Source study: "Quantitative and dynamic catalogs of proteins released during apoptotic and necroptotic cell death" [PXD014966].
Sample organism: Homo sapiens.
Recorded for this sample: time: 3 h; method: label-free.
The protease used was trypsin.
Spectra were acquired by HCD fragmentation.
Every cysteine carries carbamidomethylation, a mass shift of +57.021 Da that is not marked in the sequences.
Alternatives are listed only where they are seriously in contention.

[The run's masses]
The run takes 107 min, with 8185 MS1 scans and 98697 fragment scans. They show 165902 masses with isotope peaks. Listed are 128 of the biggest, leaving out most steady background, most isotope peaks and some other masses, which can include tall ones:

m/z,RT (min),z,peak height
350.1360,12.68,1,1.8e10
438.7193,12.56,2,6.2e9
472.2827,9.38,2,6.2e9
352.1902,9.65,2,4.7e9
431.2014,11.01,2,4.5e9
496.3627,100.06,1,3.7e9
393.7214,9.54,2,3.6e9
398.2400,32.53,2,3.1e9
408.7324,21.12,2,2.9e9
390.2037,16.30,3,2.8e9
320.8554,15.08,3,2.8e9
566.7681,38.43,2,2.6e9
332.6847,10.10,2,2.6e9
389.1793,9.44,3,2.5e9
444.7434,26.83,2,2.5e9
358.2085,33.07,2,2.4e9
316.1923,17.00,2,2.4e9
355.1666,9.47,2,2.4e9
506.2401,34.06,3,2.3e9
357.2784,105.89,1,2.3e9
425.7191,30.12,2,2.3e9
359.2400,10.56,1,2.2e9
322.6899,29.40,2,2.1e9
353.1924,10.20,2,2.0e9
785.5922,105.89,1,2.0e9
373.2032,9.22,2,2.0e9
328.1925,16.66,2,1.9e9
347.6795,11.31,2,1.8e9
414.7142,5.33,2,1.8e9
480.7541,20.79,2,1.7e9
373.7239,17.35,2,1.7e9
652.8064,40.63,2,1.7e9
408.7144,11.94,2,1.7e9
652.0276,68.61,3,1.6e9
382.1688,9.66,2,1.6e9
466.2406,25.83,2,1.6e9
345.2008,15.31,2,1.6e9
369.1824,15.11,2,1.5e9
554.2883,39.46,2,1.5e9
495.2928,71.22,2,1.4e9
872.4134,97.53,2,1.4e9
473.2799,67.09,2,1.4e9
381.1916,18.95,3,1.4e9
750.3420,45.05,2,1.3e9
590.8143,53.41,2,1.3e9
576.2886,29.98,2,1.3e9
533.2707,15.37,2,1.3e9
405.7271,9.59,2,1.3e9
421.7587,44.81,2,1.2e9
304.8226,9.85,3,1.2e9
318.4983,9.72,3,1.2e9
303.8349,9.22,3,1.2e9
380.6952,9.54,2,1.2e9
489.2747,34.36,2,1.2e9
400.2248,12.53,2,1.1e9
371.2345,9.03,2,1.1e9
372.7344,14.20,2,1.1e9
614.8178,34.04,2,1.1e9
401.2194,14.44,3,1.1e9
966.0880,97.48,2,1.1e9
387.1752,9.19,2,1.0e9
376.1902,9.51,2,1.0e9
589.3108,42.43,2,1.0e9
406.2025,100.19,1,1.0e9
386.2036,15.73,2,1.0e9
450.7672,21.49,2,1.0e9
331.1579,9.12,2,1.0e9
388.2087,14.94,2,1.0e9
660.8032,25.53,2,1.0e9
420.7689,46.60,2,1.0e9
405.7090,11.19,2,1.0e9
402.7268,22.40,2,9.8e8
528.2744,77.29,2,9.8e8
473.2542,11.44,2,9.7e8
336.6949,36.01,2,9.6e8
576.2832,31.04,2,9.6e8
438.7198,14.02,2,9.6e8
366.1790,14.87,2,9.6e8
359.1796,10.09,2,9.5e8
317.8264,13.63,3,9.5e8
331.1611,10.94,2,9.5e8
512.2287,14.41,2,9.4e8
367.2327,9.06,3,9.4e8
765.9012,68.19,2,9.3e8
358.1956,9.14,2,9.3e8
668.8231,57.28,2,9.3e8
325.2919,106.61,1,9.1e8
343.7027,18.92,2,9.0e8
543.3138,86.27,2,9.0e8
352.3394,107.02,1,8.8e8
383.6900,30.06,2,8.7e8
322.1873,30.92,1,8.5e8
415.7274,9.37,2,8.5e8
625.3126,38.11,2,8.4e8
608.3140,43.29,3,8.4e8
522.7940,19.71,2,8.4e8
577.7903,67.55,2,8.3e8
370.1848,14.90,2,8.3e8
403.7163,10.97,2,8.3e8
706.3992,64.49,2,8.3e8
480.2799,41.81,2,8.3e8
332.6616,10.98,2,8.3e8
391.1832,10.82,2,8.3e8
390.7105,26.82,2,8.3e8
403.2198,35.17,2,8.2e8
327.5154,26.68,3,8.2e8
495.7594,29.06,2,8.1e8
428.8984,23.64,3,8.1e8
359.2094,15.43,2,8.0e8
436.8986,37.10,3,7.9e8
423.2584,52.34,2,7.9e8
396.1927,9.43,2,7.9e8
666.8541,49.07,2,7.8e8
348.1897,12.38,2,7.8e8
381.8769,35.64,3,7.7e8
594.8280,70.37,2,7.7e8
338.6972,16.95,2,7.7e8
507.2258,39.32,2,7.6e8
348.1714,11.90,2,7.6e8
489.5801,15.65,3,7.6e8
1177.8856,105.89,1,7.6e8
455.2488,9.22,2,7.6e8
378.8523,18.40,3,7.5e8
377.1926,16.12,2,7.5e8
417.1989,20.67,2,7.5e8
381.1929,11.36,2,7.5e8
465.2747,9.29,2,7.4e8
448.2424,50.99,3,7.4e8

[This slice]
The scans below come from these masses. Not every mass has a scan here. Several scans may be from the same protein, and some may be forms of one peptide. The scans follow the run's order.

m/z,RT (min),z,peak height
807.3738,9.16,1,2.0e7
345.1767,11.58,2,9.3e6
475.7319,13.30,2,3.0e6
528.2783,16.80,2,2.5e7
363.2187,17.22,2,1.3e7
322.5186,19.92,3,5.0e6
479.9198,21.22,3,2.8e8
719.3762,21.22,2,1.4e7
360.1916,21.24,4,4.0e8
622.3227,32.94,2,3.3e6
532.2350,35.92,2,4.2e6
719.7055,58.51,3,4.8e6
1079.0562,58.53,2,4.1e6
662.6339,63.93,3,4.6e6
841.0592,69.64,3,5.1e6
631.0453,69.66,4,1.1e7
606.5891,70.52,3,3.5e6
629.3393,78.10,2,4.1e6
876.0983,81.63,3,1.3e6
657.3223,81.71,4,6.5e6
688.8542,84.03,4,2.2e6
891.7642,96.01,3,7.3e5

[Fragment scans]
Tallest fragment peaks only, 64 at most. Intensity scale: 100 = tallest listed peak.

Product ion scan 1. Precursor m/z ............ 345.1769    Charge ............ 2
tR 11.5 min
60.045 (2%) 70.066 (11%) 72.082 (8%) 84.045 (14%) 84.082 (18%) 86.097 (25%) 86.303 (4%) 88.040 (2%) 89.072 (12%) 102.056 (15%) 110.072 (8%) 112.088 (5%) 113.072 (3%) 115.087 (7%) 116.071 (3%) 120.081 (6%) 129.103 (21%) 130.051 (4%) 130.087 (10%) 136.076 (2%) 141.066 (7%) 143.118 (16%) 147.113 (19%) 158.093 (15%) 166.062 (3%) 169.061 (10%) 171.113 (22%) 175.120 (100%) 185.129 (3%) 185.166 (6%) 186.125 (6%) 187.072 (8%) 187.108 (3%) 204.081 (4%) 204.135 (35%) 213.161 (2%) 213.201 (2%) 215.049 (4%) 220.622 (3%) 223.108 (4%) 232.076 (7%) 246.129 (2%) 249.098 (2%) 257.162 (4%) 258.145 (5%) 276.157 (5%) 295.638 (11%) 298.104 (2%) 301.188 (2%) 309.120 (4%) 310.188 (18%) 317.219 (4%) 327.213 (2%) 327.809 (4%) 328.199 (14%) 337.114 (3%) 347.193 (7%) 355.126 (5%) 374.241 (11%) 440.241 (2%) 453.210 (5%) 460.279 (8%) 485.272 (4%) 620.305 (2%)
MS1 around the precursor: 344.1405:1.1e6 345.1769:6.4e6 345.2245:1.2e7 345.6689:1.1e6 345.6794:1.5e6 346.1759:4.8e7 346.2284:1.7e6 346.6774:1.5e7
Proposed peptide: EGEGLGK
Est. probability: 99%
Lower-ranked matches: nothing close
Protein: Protein SON (SON, P18583) (or a close relative)
Fragment annotation: [(147.113, "y1"), (204.135, "y2"), (317.219, "y3"), (374.241, "y4"), (187.072, "b2"), (129.103, "y1-H2O"), (130.087, "y1-NH3"), (186.125, "y2-H2O"), (187.108, "y2-NH3"), (485.272, "y5-H2O"), (169.061, "b2-H2O"), (298.104, "b3-H2O"), (355.126, "b4-H2O"), (102.056, "a1"), (84.045, "imm. E-H2O"), (84.082, "imm. K-NH3"), (86.097, "imm. L/I")]

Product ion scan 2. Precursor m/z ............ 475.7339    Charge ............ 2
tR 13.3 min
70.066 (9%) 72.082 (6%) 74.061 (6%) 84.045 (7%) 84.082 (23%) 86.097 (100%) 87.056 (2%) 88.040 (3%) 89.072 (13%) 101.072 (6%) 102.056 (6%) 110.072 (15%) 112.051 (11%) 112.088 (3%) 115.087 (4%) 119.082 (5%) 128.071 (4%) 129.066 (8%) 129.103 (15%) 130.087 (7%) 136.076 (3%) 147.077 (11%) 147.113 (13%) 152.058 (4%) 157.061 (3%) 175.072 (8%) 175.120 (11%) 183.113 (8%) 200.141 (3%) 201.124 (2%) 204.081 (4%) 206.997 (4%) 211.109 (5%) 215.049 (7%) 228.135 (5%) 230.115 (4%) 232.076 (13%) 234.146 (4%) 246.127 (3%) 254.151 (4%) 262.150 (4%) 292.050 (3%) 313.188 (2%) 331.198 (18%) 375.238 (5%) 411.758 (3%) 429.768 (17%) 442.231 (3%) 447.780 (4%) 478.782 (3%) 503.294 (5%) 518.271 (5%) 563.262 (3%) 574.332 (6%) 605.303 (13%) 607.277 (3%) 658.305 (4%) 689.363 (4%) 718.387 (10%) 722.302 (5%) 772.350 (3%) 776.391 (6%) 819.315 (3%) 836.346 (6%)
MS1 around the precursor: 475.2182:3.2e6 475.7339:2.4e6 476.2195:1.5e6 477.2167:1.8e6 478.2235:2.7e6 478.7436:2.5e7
Proposed peptide: SSSDAQLSR
Est. probability: 90%
Lower-ranked matches: nothing close
Protein: TBC1 domain family member 22B (TBC1D22B, Q9NU19)
Fragment annotation: [(175.120, "y1"), (262.150, "y2"), (375.238, "y3"), (503.294, "y4"), (574.332, "y5"), (689.363, "y6"), (776.391, "y7"), (175.072, "b2"), (157.061, "b2-H2O"), (147.077, "a2"), (313.188, "int(AQL)"), (84.045, "imm. Q-NH3"), (86.097, "imm. L/I"), (88.040, "imm. D"), (101.072, "imm. Q"), (112.088, "imm. R-NH3")]

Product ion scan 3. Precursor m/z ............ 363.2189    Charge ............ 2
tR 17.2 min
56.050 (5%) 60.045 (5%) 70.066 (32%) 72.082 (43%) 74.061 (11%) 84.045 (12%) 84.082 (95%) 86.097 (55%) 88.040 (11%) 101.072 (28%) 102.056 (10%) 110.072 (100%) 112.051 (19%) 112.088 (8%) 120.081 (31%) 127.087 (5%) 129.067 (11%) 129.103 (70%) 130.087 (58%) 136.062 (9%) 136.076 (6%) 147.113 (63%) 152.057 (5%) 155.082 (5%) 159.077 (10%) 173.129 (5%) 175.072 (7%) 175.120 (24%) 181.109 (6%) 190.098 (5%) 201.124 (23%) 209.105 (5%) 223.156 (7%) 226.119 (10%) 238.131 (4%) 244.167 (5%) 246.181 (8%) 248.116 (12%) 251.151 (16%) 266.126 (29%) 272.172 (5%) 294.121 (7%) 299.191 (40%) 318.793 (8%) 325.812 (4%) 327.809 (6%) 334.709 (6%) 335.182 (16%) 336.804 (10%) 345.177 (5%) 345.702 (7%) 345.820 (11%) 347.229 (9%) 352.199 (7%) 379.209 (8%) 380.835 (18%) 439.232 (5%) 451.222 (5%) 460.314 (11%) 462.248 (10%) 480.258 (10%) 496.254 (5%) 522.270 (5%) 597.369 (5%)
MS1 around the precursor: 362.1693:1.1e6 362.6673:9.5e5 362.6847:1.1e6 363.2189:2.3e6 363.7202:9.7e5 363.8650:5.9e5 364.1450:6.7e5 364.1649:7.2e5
Proposed peptide: GAHLTVK
Est. probability: 99%
Lower-ranked matches: nothing close
Protein: Heterogeneous nuclear ribonucleoprotein A1 (HNRNPA1, P09651) (or a close relative)
Fragment annotation: [(147.113, "y1"), (246.181, "y2"), (347.229, "y3"), (460.314, "y4"), (597.369, "y5"), (299.191, "y5²⁺"), (334.709, "y6²⁺"), (129.067, "b2"), (266.126, "b3"), (379.209, "b4"), (480.258, "b5"), (129.103, "y1-H2O"), (130.087, "y1-NH3"), (248.116, "b3-H2O"), (462.248, "b5-H2O"), (101.072, "a2"), (238.131, "a3"), (173.129, "int(TV-CO)"), (181.109, "int(AH-CO)"), (201.124, "int(TV)"), (209.105, "int(AH)"), (223.156, "int(HL-CO)"), (251.151, "int(HL)"), (352.199, "int(HLT)"), (72.082, "imm. V"), (74.061, "imm. T"), (84.082, "imm. K-NH3"), (86.097, "imm. L/I"), (110.072, "imm. H")]

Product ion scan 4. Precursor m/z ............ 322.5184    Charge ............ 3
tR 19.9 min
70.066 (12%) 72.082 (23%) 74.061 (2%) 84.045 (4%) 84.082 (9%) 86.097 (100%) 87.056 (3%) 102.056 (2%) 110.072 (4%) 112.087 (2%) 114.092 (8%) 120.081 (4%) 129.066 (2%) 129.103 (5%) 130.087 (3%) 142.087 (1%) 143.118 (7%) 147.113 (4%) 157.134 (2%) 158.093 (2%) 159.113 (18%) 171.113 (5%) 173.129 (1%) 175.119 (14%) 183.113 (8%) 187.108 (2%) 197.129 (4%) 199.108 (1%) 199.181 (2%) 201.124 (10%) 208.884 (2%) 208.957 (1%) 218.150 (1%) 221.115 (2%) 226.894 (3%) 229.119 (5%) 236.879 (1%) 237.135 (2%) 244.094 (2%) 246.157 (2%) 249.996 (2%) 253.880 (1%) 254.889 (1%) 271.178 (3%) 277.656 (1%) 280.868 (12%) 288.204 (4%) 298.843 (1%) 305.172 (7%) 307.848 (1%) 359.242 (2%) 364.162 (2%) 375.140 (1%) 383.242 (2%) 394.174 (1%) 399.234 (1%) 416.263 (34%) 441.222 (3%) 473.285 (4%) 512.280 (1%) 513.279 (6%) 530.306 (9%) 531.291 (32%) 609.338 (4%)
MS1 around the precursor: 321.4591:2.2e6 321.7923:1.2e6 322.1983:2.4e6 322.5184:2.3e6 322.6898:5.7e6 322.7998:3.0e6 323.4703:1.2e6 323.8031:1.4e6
Proposed peptide: SVVAPEHVK
Est. probability: 99%
Lower-ranked matches: nothing close
Protein: Transcription elongation factor SPT5 (SUPT5H, O00267)
Fragment annotation: [(147.113, "y1"), (74.061, "y1²⁺"), (383.242, "y3"), (512.280, "y4"), (609.338, "y5"), (305.172, "y5²⁺"), (187.108, "b2"), (129.103, "y1-H2O"), (130.087, "y1-NH3"), (159.113, "a2"), (70.066, "imm. P"), (72.082, "imm. V"), (84.045, "imm. E-H2O"), (84.082, "imm. K-NH3"), (102.056, "imm. E"), (110.072, "imm. H")]

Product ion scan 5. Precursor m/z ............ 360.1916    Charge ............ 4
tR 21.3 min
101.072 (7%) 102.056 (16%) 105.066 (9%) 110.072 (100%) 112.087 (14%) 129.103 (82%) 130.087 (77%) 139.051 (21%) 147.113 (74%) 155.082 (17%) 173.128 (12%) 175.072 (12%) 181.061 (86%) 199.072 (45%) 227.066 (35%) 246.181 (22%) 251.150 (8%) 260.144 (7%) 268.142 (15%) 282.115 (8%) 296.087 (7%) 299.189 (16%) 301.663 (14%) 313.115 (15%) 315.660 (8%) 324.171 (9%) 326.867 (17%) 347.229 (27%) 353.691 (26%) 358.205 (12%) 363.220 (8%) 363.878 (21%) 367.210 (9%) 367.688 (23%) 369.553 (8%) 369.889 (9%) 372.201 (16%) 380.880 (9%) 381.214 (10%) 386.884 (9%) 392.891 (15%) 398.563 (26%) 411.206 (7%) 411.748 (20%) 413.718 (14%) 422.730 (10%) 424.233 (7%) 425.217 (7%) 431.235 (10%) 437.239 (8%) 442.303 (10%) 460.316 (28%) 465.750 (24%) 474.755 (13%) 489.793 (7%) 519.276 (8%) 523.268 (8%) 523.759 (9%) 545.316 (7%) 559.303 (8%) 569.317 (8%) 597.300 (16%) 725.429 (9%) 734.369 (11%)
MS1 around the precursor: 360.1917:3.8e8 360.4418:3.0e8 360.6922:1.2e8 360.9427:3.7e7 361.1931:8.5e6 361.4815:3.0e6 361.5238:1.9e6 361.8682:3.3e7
Compared with scan 3, the neutral mass is about 712.31 Da heavier. Recurring here: scan 3's y1, y2, y3, y4 and y5²⁺.
Proposed peptide: EDSQRPGAHLTVK
Est. probability: 99%
Lower-ranked matches: nothing close
Protein: Heterogeneous nuclear ribonucleoprotein A1 (HNRNPA1, P09651) (or a close relative)
Fragment annotation: [(147.113, "y1"), (246.181, "y2"), (347.229, "y3"), (460.316, "y4"), (299.189, "y5²⁺"), (725.429, "y7"), (363.220, "y7²⁺"), (411.748, "y8²⁺"), (489.793, "y9²⁺"), (326.867, "y9³⁺"), (369.553, "y10³⁺"), (398.563, "y11³⁺"), (129.103, "y1-H2O"), (130.087, "y1-NH3"), (442.303, "y4-H2O"), (545.316, "y10-NH3²⁺"), (227.066, "b2-H2O"), (102.056, "a1"), (155.082, "int(PG)"), (251.150, "int(HL)"), (372.201, "int(SQR)"), (101.072, "imm. Q"), (110.072, "imm. H"), (112.087, "imm. R-NH3"), (369.889, "y10³⁺ iso1")]

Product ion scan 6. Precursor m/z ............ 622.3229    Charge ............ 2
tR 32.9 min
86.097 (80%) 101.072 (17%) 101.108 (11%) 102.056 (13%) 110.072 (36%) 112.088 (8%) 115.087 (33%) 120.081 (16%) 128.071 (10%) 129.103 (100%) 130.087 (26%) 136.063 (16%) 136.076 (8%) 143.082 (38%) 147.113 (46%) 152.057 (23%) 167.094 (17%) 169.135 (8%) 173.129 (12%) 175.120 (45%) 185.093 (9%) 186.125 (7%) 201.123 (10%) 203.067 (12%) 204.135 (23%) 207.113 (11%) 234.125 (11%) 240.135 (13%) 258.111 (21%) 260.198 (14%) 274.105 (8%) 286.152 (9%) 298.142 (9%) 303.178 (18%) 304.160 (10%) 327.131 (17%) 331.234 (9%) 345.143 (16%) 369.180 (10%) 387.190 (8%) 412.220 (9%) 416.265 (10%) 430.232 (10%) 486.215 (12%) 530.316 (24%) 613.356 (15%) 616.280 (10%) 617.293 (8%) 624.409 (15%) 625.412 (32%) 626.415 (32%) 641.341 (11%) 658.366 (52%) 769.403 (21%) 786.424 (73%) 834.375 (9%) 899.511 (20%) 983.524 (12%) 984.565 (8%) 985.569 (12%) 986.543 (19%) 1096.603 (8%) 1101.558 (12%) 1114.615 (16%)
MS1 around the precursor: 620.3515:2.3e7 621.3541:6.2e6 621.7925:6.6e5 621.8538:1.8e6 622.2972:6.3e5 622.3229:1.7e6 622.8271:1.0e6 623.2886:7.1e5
Proposed peptide: AADSLQQNLQR
Est. probability: 99%
Lower-ranked matches: nothing close
Protein: Lysine-rich nucleolar protein 1 (KNOP1, Q1ED39)
Fragment annotation: [(175.120, "y1"), (303.178, "y2"), (416.265, "y3"), (658.366, "y5"), (786.424, "y6"), (899.511, "y7"), (986.543, "y8"), (143.082, "b2"), (258.111, "b3"), (345.143, "b4"), (286.152, "y2-NH3"), (641.341, "y5-NH3"), (769.403, "y6-NH3"), (327.131, "b4-H2O"), (115.087, "a2"), (274.105, "int(ADS)"), (387.190, "int(ADSL)"), (86.097, "imm. L/I"), (101.072, "imm. Q"), (112.088, "imm. R-NH3")]

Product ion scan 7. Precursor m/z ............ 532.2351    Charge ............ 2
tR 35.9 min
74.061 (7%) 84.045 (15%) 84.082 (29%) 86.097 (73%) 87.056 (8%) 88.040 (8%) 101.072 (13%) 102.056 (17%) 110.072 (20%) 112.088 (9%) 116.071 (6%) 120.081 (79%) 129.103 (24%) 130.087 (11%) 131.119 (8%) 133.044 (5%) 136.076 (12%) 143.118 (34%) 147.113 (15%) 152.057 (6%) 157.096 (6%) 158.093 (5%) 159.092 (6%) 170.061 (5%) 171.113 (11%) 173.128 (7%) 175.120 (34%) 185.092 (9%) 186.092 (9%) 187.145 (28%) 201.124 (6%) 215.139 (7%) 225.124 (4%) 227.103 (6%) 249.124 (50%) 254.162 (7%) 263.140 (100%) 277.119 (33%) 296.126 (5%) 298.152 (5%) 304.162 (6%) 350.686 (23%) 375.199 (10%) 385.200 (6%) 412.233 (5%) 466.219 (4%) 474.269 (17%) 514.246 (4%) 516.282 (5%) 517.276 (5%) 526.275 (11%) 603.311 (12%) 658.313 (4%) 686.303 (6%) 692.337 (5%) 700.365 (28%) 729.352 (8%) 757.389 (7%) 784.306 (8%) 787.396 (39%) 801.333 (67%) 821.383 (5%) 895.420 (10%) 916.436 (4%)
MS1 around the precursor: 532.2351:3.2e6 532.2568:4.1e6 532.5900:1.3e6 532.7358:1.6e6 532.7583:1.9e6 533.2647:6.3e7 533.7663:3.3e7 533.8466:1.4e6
Proposed peptide: RPSANCDPF
Est. probability: 98%
Lower-ranked matches: nothing close
Protein: Glutamine synthetase (GLUL, P15104)
Fragment annotation: [(263.140, "y2"), (254.162, "b2"), (412.233, "b4"), (526.275, "b5"), (686.303, "b6"), (801.333, "b7"), (784.306, "b7-NH3"), (658.313, "a6"), (87.056, "imm. N"), (88.040, "imm. D"), (112.088, "imm. R-NH3"), (120.081, "imm. F"), (133.044, "imm. C(cam)")]

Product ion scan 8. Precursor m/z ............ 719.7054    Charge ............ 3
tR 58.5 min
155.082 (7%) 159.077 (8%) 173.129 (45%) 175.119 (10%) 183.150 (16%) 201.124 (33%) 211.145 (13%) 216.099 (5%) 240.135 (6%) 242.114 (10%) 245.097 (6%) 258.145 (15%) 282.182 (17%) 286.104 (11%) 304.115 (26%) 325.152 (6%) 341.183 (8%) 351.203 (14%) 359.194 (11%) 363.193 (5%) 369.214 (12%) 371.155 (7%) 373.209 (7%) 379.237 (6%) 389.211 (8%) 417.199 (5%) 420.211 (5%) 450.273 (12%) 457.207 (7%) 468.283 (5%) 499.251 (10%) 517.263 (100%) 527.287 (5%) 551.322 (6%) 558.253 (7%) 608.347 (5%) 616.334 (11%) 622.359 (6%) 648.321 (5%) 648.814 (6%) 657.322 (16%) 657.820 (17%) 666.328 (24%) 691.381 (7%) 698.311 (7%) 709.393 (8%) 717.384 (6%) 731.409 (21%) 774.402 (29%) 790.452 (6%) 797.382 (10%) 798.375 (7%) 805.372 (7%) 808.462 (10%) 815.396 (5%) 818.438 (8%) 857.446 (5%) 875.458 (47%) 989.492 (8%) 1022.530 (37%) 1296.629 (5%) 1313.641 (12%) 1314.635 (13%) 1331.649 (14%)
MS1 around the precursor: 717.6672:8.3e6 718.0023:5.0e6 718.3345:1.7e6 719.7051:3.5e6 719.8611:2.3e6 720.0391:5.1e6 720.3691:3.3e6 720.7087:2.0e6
Proposed peptide: TVGTPIASVPGSTNTGTVPGSEK
Est. probability: 99%
Lower-ranked matches: nothing close
Protein: 26S proteasome non-ATPase regulatory subunit 1 (PSMD1, Q99460)
Fragment annotation: [(363.193, "y3"), (420.211, "y4"), (517.263, "y5"), (616.334, "y6"), (717.384, "y7"), (774.402, "y8"), (875.458, "y9"), (989.492, "y10"), (1331.649, "y14"), (666.328, "y14²⁺"), (201.124, "b2"), (258.145, "b3"), (359.194, "b4"), (499.251, "y5-H2O"), (857.446, "y9-H2O"), (1313.641, "y14-H2O"), (657.322, "y14-H2O²⁺"), (657.820, "y14-NH3²⁺"), (240.135, "b3-H2O"), (341.183, "b4-H2O"), (551.322, "b6-H2O"), (622.359, "b7-H2O"), (709.393, "b8-H2O"), (808.462, "b9-H2O"), (173.129, "a2"), (155.082, "int(PG)"), (159.077, "int(GT)"), (183.150, "int(PI-CO)"), (211.145, "int(PI)"), (216.099, "int(TN)"), (242.114, "int(PGS)"), (282.182, "int(PIA)"), (369.214, "int(GTPI)"), (371.155, "int(PGSE)"), (457.207, "int(PGSTN)"), (468.283, "int(PIASV)"), (558.253, "int(PGSTNT)"), (1314.635, "y14-H2O iso1")]
Looks chimeric with: TSDIFGSPVTATSR, charge 2, m/z 719.87; its peaks: y1 175.119, b3 304.115, b4 417.199, y7 731.409, b8 805.372, y8 818.438, y10 1022.530

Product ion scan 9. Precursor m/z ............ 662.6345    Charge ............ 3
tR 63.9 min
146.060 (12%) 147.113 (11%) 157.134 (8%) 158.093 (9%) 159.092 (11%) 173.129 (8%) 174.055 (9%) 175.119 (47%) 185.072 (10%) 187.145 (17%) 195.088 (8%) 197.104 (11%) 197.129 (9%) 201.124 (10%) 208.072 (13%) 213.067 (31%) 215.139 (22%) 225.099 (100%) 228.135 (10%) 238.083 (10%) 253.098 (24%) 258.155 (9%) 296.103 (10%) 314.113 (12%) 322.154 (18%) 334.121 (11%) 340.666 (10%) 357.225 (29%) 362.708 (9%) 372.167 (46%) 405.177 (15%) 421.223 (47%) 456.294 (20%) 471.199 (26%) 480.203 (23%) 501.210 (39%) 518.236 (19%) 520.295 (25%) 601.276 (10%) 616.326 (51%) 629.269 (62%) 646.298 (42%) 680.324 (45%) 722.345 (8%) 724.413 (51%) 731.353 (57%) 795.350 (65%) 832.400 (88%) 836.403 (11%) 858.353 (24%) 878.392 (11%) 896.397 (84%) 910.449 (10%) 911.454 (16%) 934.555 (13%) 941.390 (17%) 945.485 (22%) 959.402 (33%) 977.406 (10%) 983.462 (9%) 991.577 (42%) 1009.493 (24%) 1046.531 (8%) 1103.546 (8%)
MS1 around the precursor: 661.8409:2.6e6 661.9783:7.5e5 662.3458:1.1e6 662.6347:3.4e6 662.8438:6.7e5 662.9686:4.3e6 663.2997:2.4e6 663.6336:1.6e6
Proposed peptide: SHFEQW[+3.9949]GTLTDCVVM[+15.9949]R
Est. probability: 85%
Lower-ranked matches: nothing close
Protein: Heterogeneous nuclear ribonucleoprotein A1 (HNRNPA1, P09651) (or a close relative)
Fragment annotation: [(175.119, "y1"), (322.154, "y2"), (421.223, "y3"), (520.295, "y4"), (680.324, "y5"), (340.666, "y5²⁺"), (795.350, "y6"), (896.397, "y7"), (225.099, "b2"), (372.167, "b3"), (501.210, "b4"), (629.269, "b5"), (977.406, "b8"), (158.093, "y1-NH3"), (258.155, "y2-CH4SO"), (357.225, "y3-CH4SO"), (456.294, "y4-CH4SO"), (616.326, "y5-CH4SO"), (731.353, "y6-CH4SO"), (832.400, "y7-CH4SO"), (878.392, "y7-H2O"), (945.485, "y8-CH4SO"), (1046.531, "y9-CH4SO"), (1103.546, "y10-CH4SO"), (858.353, "b7-H2O"), (959.402, "b8-H2O"), (480.203, "b8-H2O²⁺"), (197.104, "a2"), (601.276, "a5"), (187.145, "int(TL-CO)"), (197.129, "int(TL-H2O)"), (215.139, "int(TL)"), (405.177, "int(FEQ)"), (159.092, "imm. W")]

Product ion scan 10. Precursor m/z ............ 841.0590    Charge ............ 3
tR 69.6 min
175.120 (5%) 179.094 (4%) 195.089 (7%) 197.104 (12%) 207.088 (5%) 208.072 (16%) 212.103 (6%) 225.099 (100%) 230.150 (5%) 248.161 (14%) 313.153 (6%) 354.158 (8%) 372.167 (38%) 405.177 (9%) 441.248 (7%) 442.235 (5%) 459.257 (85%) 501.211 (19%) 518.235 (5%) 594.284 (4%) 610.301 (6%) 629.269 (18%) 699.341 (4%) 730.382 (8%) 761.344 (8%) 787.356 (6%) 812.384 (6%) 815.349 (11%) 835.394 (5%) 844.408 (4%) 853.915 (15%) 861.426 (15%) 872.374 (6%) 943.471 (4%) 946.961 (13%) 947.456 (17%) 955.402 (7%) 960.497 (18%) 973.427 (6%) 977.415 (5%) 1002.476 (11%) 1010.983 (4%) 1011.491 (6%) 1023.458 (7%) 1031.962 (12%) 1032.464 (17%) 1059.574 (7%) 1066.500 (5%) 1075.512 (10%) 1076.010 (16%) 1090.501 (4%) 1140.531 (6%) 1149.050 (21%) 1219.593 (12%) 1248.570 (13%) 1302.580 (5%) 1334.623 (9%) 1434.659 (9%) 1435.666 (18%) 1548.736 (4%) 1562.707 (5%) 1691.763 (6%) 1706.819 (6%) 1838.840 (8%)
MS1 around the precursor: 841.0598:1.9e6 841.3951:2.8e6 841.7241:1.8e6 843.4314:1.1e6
Against scan 9, this peptide measures about 535.27 Da heavier. Shared peaks include that scan's b2, b3, b4 and b5.
Proposed peptide: SHFEQWGTLTDCVVMRDPNTK
Est. probability: 99%
Lower-ranked matches: nothing close
Protein: Heterogeneous nuclear ribonucleoprotein A1 (HNRNPA1, P09651) (or a close relative)
Fragment annotation: [(248.161, "y2"), (459.257, "y4"), (730.382, "y6"), (861.426, "y7"), (960.497, "y8"), (1059.574, "y9"), (1219.593, "y10"), (610.301, "y10²⁺"), (1334.623, "y11"), (1435.666, "y12"), (1706.819, "y15"), (853.915, "y15²⁺"), (946.961, "y16²⁺"), (1010.983, "y17²⁺"), (1075.512, "y18²⁺"), (1149.050, "y19²⁺"), (225.099, "b2"), (372.167, "b3"), (501.211, "b4"), (629.269, "b5"), (815.349, "b6"), (872.374, "b7"), (973.427, "b8"), (594.284, "b10²⁺"), (1302.580, "b11"), (1031.962, "b17²⁺"), (230.150, "y2-H2O"), (441.248, "y4-H2O"), (442.235, "y4-NH3"), (844.408, "y7-NH3"), (943.471, "y8-NH3"), (1002.476, "y17-NH3²⁺"), (1066.500, "y18-H2O²⁺"), (1140.531, "y19-NH3²⁺"), (207.088, "b2-H2O"), (354.158, "b3-H2O"), (955.402, "b8-H2O"), (1023.458, "b17-NH3²⁺"), (197.104, "a2"), (787.356, "a6"), (212.103, "int(PN)"), (313.153, "int(PNT)"), (405.177, "int(FEQ)"), (947.456, "y16²⁺ iso1"), (1011.491, "y17²⁺ iso1"), (1032.464, "b17²⁺ iso1"), (1076.010, "y18²⁺ iso1")]

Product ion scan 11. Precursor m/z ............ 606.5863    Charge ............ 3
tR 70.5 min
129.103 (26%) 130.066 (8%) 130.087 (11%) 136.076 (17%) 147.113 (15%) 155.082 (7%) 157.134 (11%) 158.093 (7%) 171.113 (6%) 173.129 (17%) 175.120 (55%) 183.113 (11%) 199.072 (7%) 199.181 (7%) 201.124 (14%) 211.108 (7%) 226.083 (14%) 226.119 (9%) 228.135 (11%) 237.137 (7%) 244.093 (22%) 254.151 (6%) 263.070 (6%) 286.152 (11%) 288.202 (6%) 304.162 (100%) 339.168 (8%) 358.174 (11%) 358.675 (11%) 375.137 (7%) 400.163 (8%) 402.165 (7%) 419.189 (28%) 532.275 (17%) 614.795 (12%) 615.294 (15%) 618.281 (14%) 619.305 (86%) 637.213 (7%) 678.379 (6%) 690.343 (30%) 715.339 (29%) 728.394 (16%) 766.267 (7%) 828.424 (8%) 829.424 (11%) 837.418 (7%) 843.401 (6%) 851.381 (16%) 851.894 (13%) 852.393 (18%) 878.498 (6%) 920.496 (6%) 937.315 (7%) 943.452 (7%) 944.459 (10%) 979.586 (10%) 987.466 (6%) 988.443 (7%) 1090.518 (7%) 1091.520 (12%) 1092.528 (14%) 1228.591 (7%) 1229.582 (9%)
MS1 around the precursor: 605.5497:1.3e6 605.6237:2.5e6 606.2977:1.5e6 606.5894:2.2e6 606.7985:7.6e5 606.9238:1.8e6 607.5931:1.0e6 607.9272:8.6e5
Proposed peptide: no confident match
A peptide near this m/z would explain some peaks: INEMVHFDLPGQEER, charge 3, m/z 605.29; its peaks: y1 175.120, b2 228.135, y2 304.162, y5 618.281, y6 715.339, y7 828.424, y8 943.452, y9 1090.518

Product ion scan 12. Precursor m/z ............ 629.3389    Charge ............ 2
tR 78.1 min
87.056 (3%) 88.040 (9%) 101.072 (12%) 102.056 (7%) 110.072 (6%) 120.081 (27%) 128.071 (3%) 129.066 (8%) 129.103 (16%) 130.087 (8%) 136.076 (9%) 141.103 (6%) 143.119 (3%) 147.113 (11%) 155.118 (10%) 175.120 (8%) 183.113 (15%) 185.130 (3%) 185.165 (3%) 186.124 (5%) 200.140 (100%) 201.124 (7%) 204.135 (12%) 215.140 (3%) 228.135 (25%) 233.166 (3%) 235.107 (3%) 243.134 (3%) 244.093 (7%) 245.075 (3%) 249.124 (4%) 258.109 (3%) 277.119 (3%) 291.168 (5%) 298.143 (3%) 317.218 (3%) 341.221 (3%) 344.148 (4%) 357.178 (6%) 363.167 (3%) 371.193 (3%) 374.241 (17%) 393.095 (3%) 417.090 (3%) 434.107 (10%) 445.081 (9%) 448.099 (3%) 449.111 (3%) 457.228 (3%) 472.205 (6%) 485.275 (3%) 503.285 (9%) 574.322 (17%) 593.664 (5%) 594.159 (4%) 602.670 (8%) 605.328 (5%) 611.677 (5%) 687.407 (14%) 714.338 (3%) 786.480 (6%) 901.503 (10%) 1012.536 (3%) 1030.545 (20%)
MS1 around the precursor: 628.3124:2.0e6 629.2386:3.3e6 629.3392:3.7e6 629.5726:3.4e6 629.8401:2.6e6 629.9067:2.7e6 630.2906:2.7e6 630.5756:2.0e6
Proposed peptide: NIEDVIAQ[+0.9840]GIGK
Est. probability: 99%
Lower-ranked matches: nothing close
Protein: Large ribosomal subunit protein P2 (RPLP2, P05387)
Fragment annotation: [(147.113, "y1"), (204.135, "y2"), (317.218, "y3"), (374.241, "y4"), (503.285, "y5"), (574.322, "y6"), (687.407, "y7"), (786.480, "y8"), (901.503, "y9"), (1030.545, "y10"), (228.135, "b2"), (357.178, "b3"), (472.205, "b4"), (129.103, "y1-H2O"), (130.087, "y1-NH3"), (186.124, "y2-H2O"), (1012.536, "y10-H2O"), (87.056, "a1"), (200.140, "a2"), (185.130, "int(IA)"), (215.140, "int(IE-CO)"), (243.134, "int(IE)"), (245.075, "int(ED)"), (258.109, "int(AQ[+0.9840]G)"), (344.148, "int(EDV)"), (371.193, "int(IAQ[+0.9840]G)"), (457.228, "int(IEDV)"), (88.040, "imm. D"), (102.056, "imm. E")]

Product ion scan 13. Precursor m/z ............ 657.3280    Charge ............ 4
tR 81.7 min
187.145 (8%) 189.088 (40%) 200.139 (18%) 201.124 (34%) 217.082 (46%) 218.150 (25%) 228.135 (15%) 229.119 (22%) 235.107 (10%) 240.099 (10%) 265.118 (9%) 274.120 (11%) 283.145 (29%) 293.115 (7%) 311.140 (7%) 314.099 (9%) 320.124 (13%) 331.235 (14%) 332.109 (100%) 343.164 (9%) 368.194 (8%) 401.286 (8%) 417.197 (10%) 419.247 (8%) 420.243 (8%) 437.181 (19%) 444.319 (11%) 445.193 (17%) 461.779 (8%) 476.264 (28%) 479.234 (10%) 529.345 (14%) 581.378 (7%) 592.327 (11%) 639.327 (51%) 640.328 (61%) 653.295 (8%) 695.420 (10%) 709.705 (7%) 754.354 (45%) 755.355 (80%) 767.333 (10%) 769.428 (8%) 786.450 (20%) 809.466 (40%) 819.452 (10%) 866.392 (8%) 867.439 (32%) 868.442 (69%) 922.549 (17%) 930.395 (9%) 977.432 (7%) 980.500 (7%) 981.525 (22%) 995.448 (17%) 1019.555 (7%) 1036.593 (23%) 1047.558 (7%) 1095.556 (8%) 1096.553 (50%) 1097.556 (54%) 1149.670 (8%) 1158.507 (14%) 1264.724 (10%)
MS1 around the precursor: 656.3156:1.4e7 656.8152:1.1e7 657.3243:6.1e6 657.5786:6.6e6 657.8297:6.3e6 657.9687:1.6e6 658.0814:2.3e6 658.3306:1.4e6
Proposed peptide: GDFYESEHGINIDLNINNHLIAK
Est. probability: 99%
Lower-ranked matches: nothing close
Protein: Protein SON (SON, P18583)
Fragment annotation: [(218.150, "y2"), (331.235, "y3"), (444.319, "y4"), (581.378, "y5"), (695.420, "y6"), (809.466, "y7"), (922.549, "y8"), (461.779, "y8²⁺"), (1036.593, "y9"), (1149.670, "y10"), (320.124, "b3"), (200.139, "y2-H2O"), (201.124, "y2-NH3"), (1019.555, "y9-NH3")]
Looks chimeric with: SEDLLDYGPFR, charge 2, m/z 656.31; its peaks: b2 217.082, b3 332.109, b4 445.193, y4 476.264, y5 639.327, y6 754.354, y7 867.439, y9 1095.556

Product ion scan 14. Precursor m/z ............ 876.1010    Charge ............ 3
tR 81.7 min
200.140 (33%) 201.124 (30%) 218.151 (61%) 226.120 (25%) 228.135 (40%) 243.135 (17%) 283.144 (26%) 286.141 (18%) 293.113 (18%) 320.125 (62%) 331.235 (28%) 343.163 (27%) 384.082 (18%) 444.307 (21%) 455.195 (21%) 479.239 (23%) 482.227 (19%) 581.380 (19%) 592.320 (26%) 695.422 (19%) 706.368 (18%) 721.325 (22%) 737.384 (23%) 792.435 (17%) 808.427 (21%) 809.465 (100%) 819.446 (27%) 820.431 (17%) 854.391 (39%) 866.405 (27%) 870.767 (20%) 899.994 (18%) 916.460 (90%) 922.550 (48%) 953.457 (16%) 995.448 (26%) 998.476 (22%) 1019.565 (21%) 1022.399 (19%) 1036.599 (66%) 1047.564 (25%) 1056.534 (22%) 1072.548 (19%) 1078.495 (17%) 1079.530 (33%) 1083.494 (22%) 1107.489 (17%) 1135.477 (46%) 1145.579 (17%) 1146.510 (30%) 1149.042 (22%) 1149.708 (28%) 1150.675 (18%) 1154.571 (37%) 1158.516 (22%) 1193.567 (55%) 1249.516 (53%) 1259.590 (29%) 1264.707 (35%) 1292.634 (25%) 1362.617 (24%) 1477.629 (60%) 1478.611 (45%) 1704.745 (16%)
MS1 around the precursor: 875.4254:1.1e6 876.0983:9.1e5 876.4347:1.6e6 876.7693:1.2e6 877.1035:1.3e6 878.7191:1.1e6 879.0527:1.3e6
Same neutral mass as scan 13, in a different charge state and at about the same time. The peaks in common include scan 13's b3, y2, y3, y5, y6, y7, y8 and y9.
Proposed peptide: GDFYESEHGINIDLNINNHLIAK
Est. probability: 99%
Lower-ranked matches: nothing close
Protein: Protein SON (SON, P18583)
Fragment annotation: [(218.151, "y2"), (331.235, "y3"), (581.380, "y5"), (695.422, "y6"), (809.465, "y7"), (922.550, "y8"), (1036.599, "y9"), (1264.707, "y11"), (899.994, "y16²⁺"), (320.125, "b3"), (1022.399, "b9"), (1135.477, "b10"), (1249.516, "b11"), (1477.629, "b13"), (1704.745, "b15"), (200.140, "y2-H2O"), (201.124, "y2-NH3"), (792.435, "y7-NH3"), (1019.565, "y9-NH3"), (1145.579, "y20-NH3²⁺"), (1083.494, "b19-NH3²⁺"), (228.135, "int(IN)"), (293.113, "int(YE)"), (343.163, "int(NID)"), (479.239, "int(INNH)")]

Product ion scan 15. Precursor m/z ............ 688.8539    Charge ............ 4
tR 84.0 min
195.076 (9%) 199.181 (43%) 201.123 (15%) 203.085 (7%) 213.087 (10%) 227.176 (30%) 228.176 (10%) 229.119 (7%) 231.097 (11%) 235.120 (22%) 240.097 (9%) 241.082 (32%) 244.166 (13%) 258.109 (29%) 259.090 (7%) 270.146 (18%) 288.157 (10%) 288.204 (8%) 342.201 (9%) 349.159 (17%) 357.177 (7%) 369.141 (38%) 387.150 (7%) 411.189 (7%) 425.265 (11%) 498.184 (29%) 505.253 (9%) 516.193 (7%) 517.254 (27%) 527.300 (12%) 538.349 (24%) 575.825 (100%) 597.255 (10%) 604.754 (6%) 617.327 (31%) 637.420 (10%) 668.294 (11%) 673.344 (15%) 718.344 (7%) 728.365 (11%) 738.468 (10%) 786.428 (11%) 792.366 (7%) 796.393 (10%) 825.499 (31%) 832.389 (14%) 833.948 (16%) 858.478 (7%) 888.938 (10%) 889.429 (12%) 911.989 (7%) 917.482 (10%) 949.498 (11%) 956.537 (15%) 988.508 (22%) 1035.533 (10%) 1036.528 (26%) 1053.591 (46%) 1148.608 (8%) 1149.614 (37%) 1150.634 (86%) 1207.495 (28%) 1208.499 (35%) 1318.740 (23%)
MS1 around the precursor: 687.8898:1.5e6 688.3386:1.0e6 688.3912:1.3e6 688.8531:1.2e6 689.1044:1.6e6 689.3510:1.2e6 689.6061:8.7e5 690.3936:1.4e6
Proposed peptide: EEQEVAMLGVPHNPAPPMSTVIHIR
Est. probability: 99%
Lower-ranked matches: nothing close
Protein: Interferon-induced transmembrane protein 2 (IFITM2, Q01629)
Fragment annotation: [(288.204, "y2"), (425.265, "y3"), (538.349, "y4"), (637.420, "y5"), (738.468, "y6"), (825.499, "y7"), (956.537, "y8"), (1053.591, "y9"), (527.300, "y9²⁺"), (1150.634, "y10"), (575.825, "y10²⁺"), (1318.740, "y12"), (833.948, "y15²⁺"), (911.989, "y17²⁺"), (259.090, "b2"), (387.150, "b3"), (516.193, "b4"), (241.082, "b2-H2O"), (369.141, "b3-H2O"), (498.184, "b4-H2O"), (597.255, "b5-H2O"), (668.294, "b6-H2O"), (231.097, "a2"), (201.123, "int(TV)"), (203.085, "int(AM)"), (229.119, "int(EV)"), (235.120, "int(PH)"), (240.097, "int(EQ-H2O)"), (258.109, "int(EQ)"), (270.146, "int(STV-H2O)"), (288.157, "int(STV)"), (357.177, "int(QEV)"), (517.254, "int(PHNPA)")]

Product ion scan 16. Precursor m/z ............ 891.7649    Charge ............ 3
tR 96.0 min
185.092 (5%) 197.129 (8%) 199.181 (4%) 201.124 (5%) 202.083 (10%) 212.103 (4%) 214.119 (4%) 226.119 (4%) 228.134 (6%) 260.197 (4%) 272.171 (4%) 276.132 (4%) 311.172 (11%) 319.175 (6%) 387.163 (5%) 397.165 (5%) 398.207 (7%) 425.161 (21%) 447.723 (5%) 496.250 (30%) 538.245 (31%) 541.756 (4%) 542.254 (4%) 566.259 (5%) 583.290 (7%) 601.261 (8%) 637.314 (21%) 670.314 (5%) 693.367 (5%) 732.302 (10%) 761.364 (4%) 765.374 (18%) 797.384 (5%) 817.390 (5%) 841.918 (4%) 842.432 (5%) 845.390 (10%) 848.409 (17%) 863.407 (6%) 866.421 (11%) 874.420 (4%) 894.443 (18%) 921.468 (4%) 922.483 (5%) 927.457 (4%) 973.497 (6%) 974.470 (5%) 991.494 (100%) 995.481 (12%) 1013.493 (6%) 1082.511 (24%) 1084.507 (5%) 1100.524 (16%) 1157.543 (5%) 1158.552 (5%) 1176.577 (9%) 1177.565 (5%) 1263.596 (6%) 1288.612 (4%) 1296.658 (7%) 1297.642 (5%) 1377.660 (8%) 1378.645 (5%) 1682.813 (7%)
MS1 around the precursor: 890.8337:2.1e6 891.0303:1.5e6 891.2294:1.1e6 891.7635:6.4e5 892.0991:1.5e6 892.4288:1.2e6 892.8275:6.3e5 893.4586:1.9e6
Proposed peptide: [+42.0106]-MNHIVQTFSPVNSGQPPNYEMLK
Est. probability: 99%
Lower-ranked matches: nothing close
Protein: Interferon-induced transmembrane protein 2 (IFITM2, Q01629)
Fragment annotation: [(260.197, "y2"), (797.384, "y6"), (894.443, "y7"), (447.723, "y7²⁺"), (991.494, "y8"), (496.250, "y8²⁺"), (1176.577, "y10"), (1263.596, "y11"), (1377.660, "y12"), (425.161, "b3"), (538.245, "b4"), (637.314, "b5"), (765.374, "b6"), (866.421, "b7"), (1013.493, "b8"), (1100.524, "b9"), (1296.658, "b11"), (1682.813, "b15"), (974.470, "y8-NH3"), (1158.552, "y10-H2O"), (848.409, "b7-H2O"), (995.481, "b8-H2O"), (1082.511, "b9-H2O"), (541.756, "b9-H2O²⁺"), (542.254, "b9-NH3²⁺"), (397.165, "a3"), (185.092, "int(SP)"), (197.129, "int(PV)"), (202.083, "int(NS)"), (212.103, "int(PN)"), (214.119, "int(VN)"), (226.119, "int(QP)"), (228.134, "int(VQ)"), (311.172, "int(PVN)"), (387.163, "int(NSGQ)"), (398.207, "int(SPVN)"), (601.261, "int(PPNYE)"), (732.302, "int(PPNYEM)")]

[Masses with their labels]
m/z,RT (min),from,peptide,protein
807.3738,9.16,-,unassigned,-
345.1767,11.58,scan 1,EGEGLGK,SON (or a close relative)
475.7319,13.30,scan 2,SSSDAQLSR,TBC1D22B
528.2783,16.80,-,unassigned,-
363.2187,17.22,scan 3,GAHLTVK,HNRNPA1 (or a close relative)
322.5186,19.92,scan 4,SVVAPEHVK,SUPT5H
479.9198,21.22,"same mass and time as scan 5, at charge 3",EDSQRPGAHLTVK,HNRNPA1 (or a close relative)
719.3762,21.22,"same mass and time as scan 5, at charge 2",EDSQRPGAHLTVK,HNRNPA1 (or a close relative)
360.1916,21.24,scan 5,EDSQRPGAHLTVK,HNRNPA1 (or a close relative)
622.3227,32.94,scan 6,AADSLQQNLQR,KNOP1
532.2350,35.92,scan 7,RPSANCDPF,GLUL
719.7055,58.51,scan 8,TVGTPIASVPGSTNTGTVPGSEK,PSMD1
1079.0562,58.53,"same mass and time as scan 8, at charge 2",TVGTPIASVPGSTNTGTVPGSEK,PSMD1
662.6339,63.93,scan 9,SHFEQW[+3.9949]GTLTDCVVM[+15.9949]R,HNRNPA1 (or a close relative)
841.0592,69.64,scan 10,SHFEQWGTLTDCVVMRDPNTK,HNRNPA1 (or a close relative)
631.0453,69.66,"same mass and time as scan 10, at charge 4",SHFEQWGTLTDCVVMRDPNTK,HNRNPA1 (or a close relative)
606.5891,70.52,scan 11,unassigned,-
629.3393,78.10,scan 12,NIEDVIAQ[+0.9840]GIGK,RPLP2
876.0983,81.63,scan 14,GDFYESEHGINIDLNINNHLIAK,SON
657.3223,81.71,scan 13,GDFYESEHGINIDLNINNHLIAK,SON
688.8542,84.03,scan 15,EEQEVAMLGVPHNPAPPMSTVIHIR,IFITM2
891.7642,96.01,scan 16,[+42.0106]-MNHIVQTFSPVNSGQPPNYEMLK,IFITM2

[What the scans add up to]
- Scans 1, 13 and 14: 2 peptides of Protein SON (SON, P18583). These scans cover residues 1521-1543 and 2320-2326 of its 2426 residues. 1 of the peptides could also come from a close relative.
- Scans 3, 5, 9 and 10: 4 peptides of Heterogeneous nuclear ribonucleoprotein A1 (HNRNPA1, P09651). These scans cover residues 32-52 and 93-105 of its 372 residues. Each could also come from a close relative.
- Scans 15 and 16: 2 peptides of Interferon-induced transmembrane protein 2 (IFITM2, Q01629). These scans cover residues 1-48 of its 132 residues.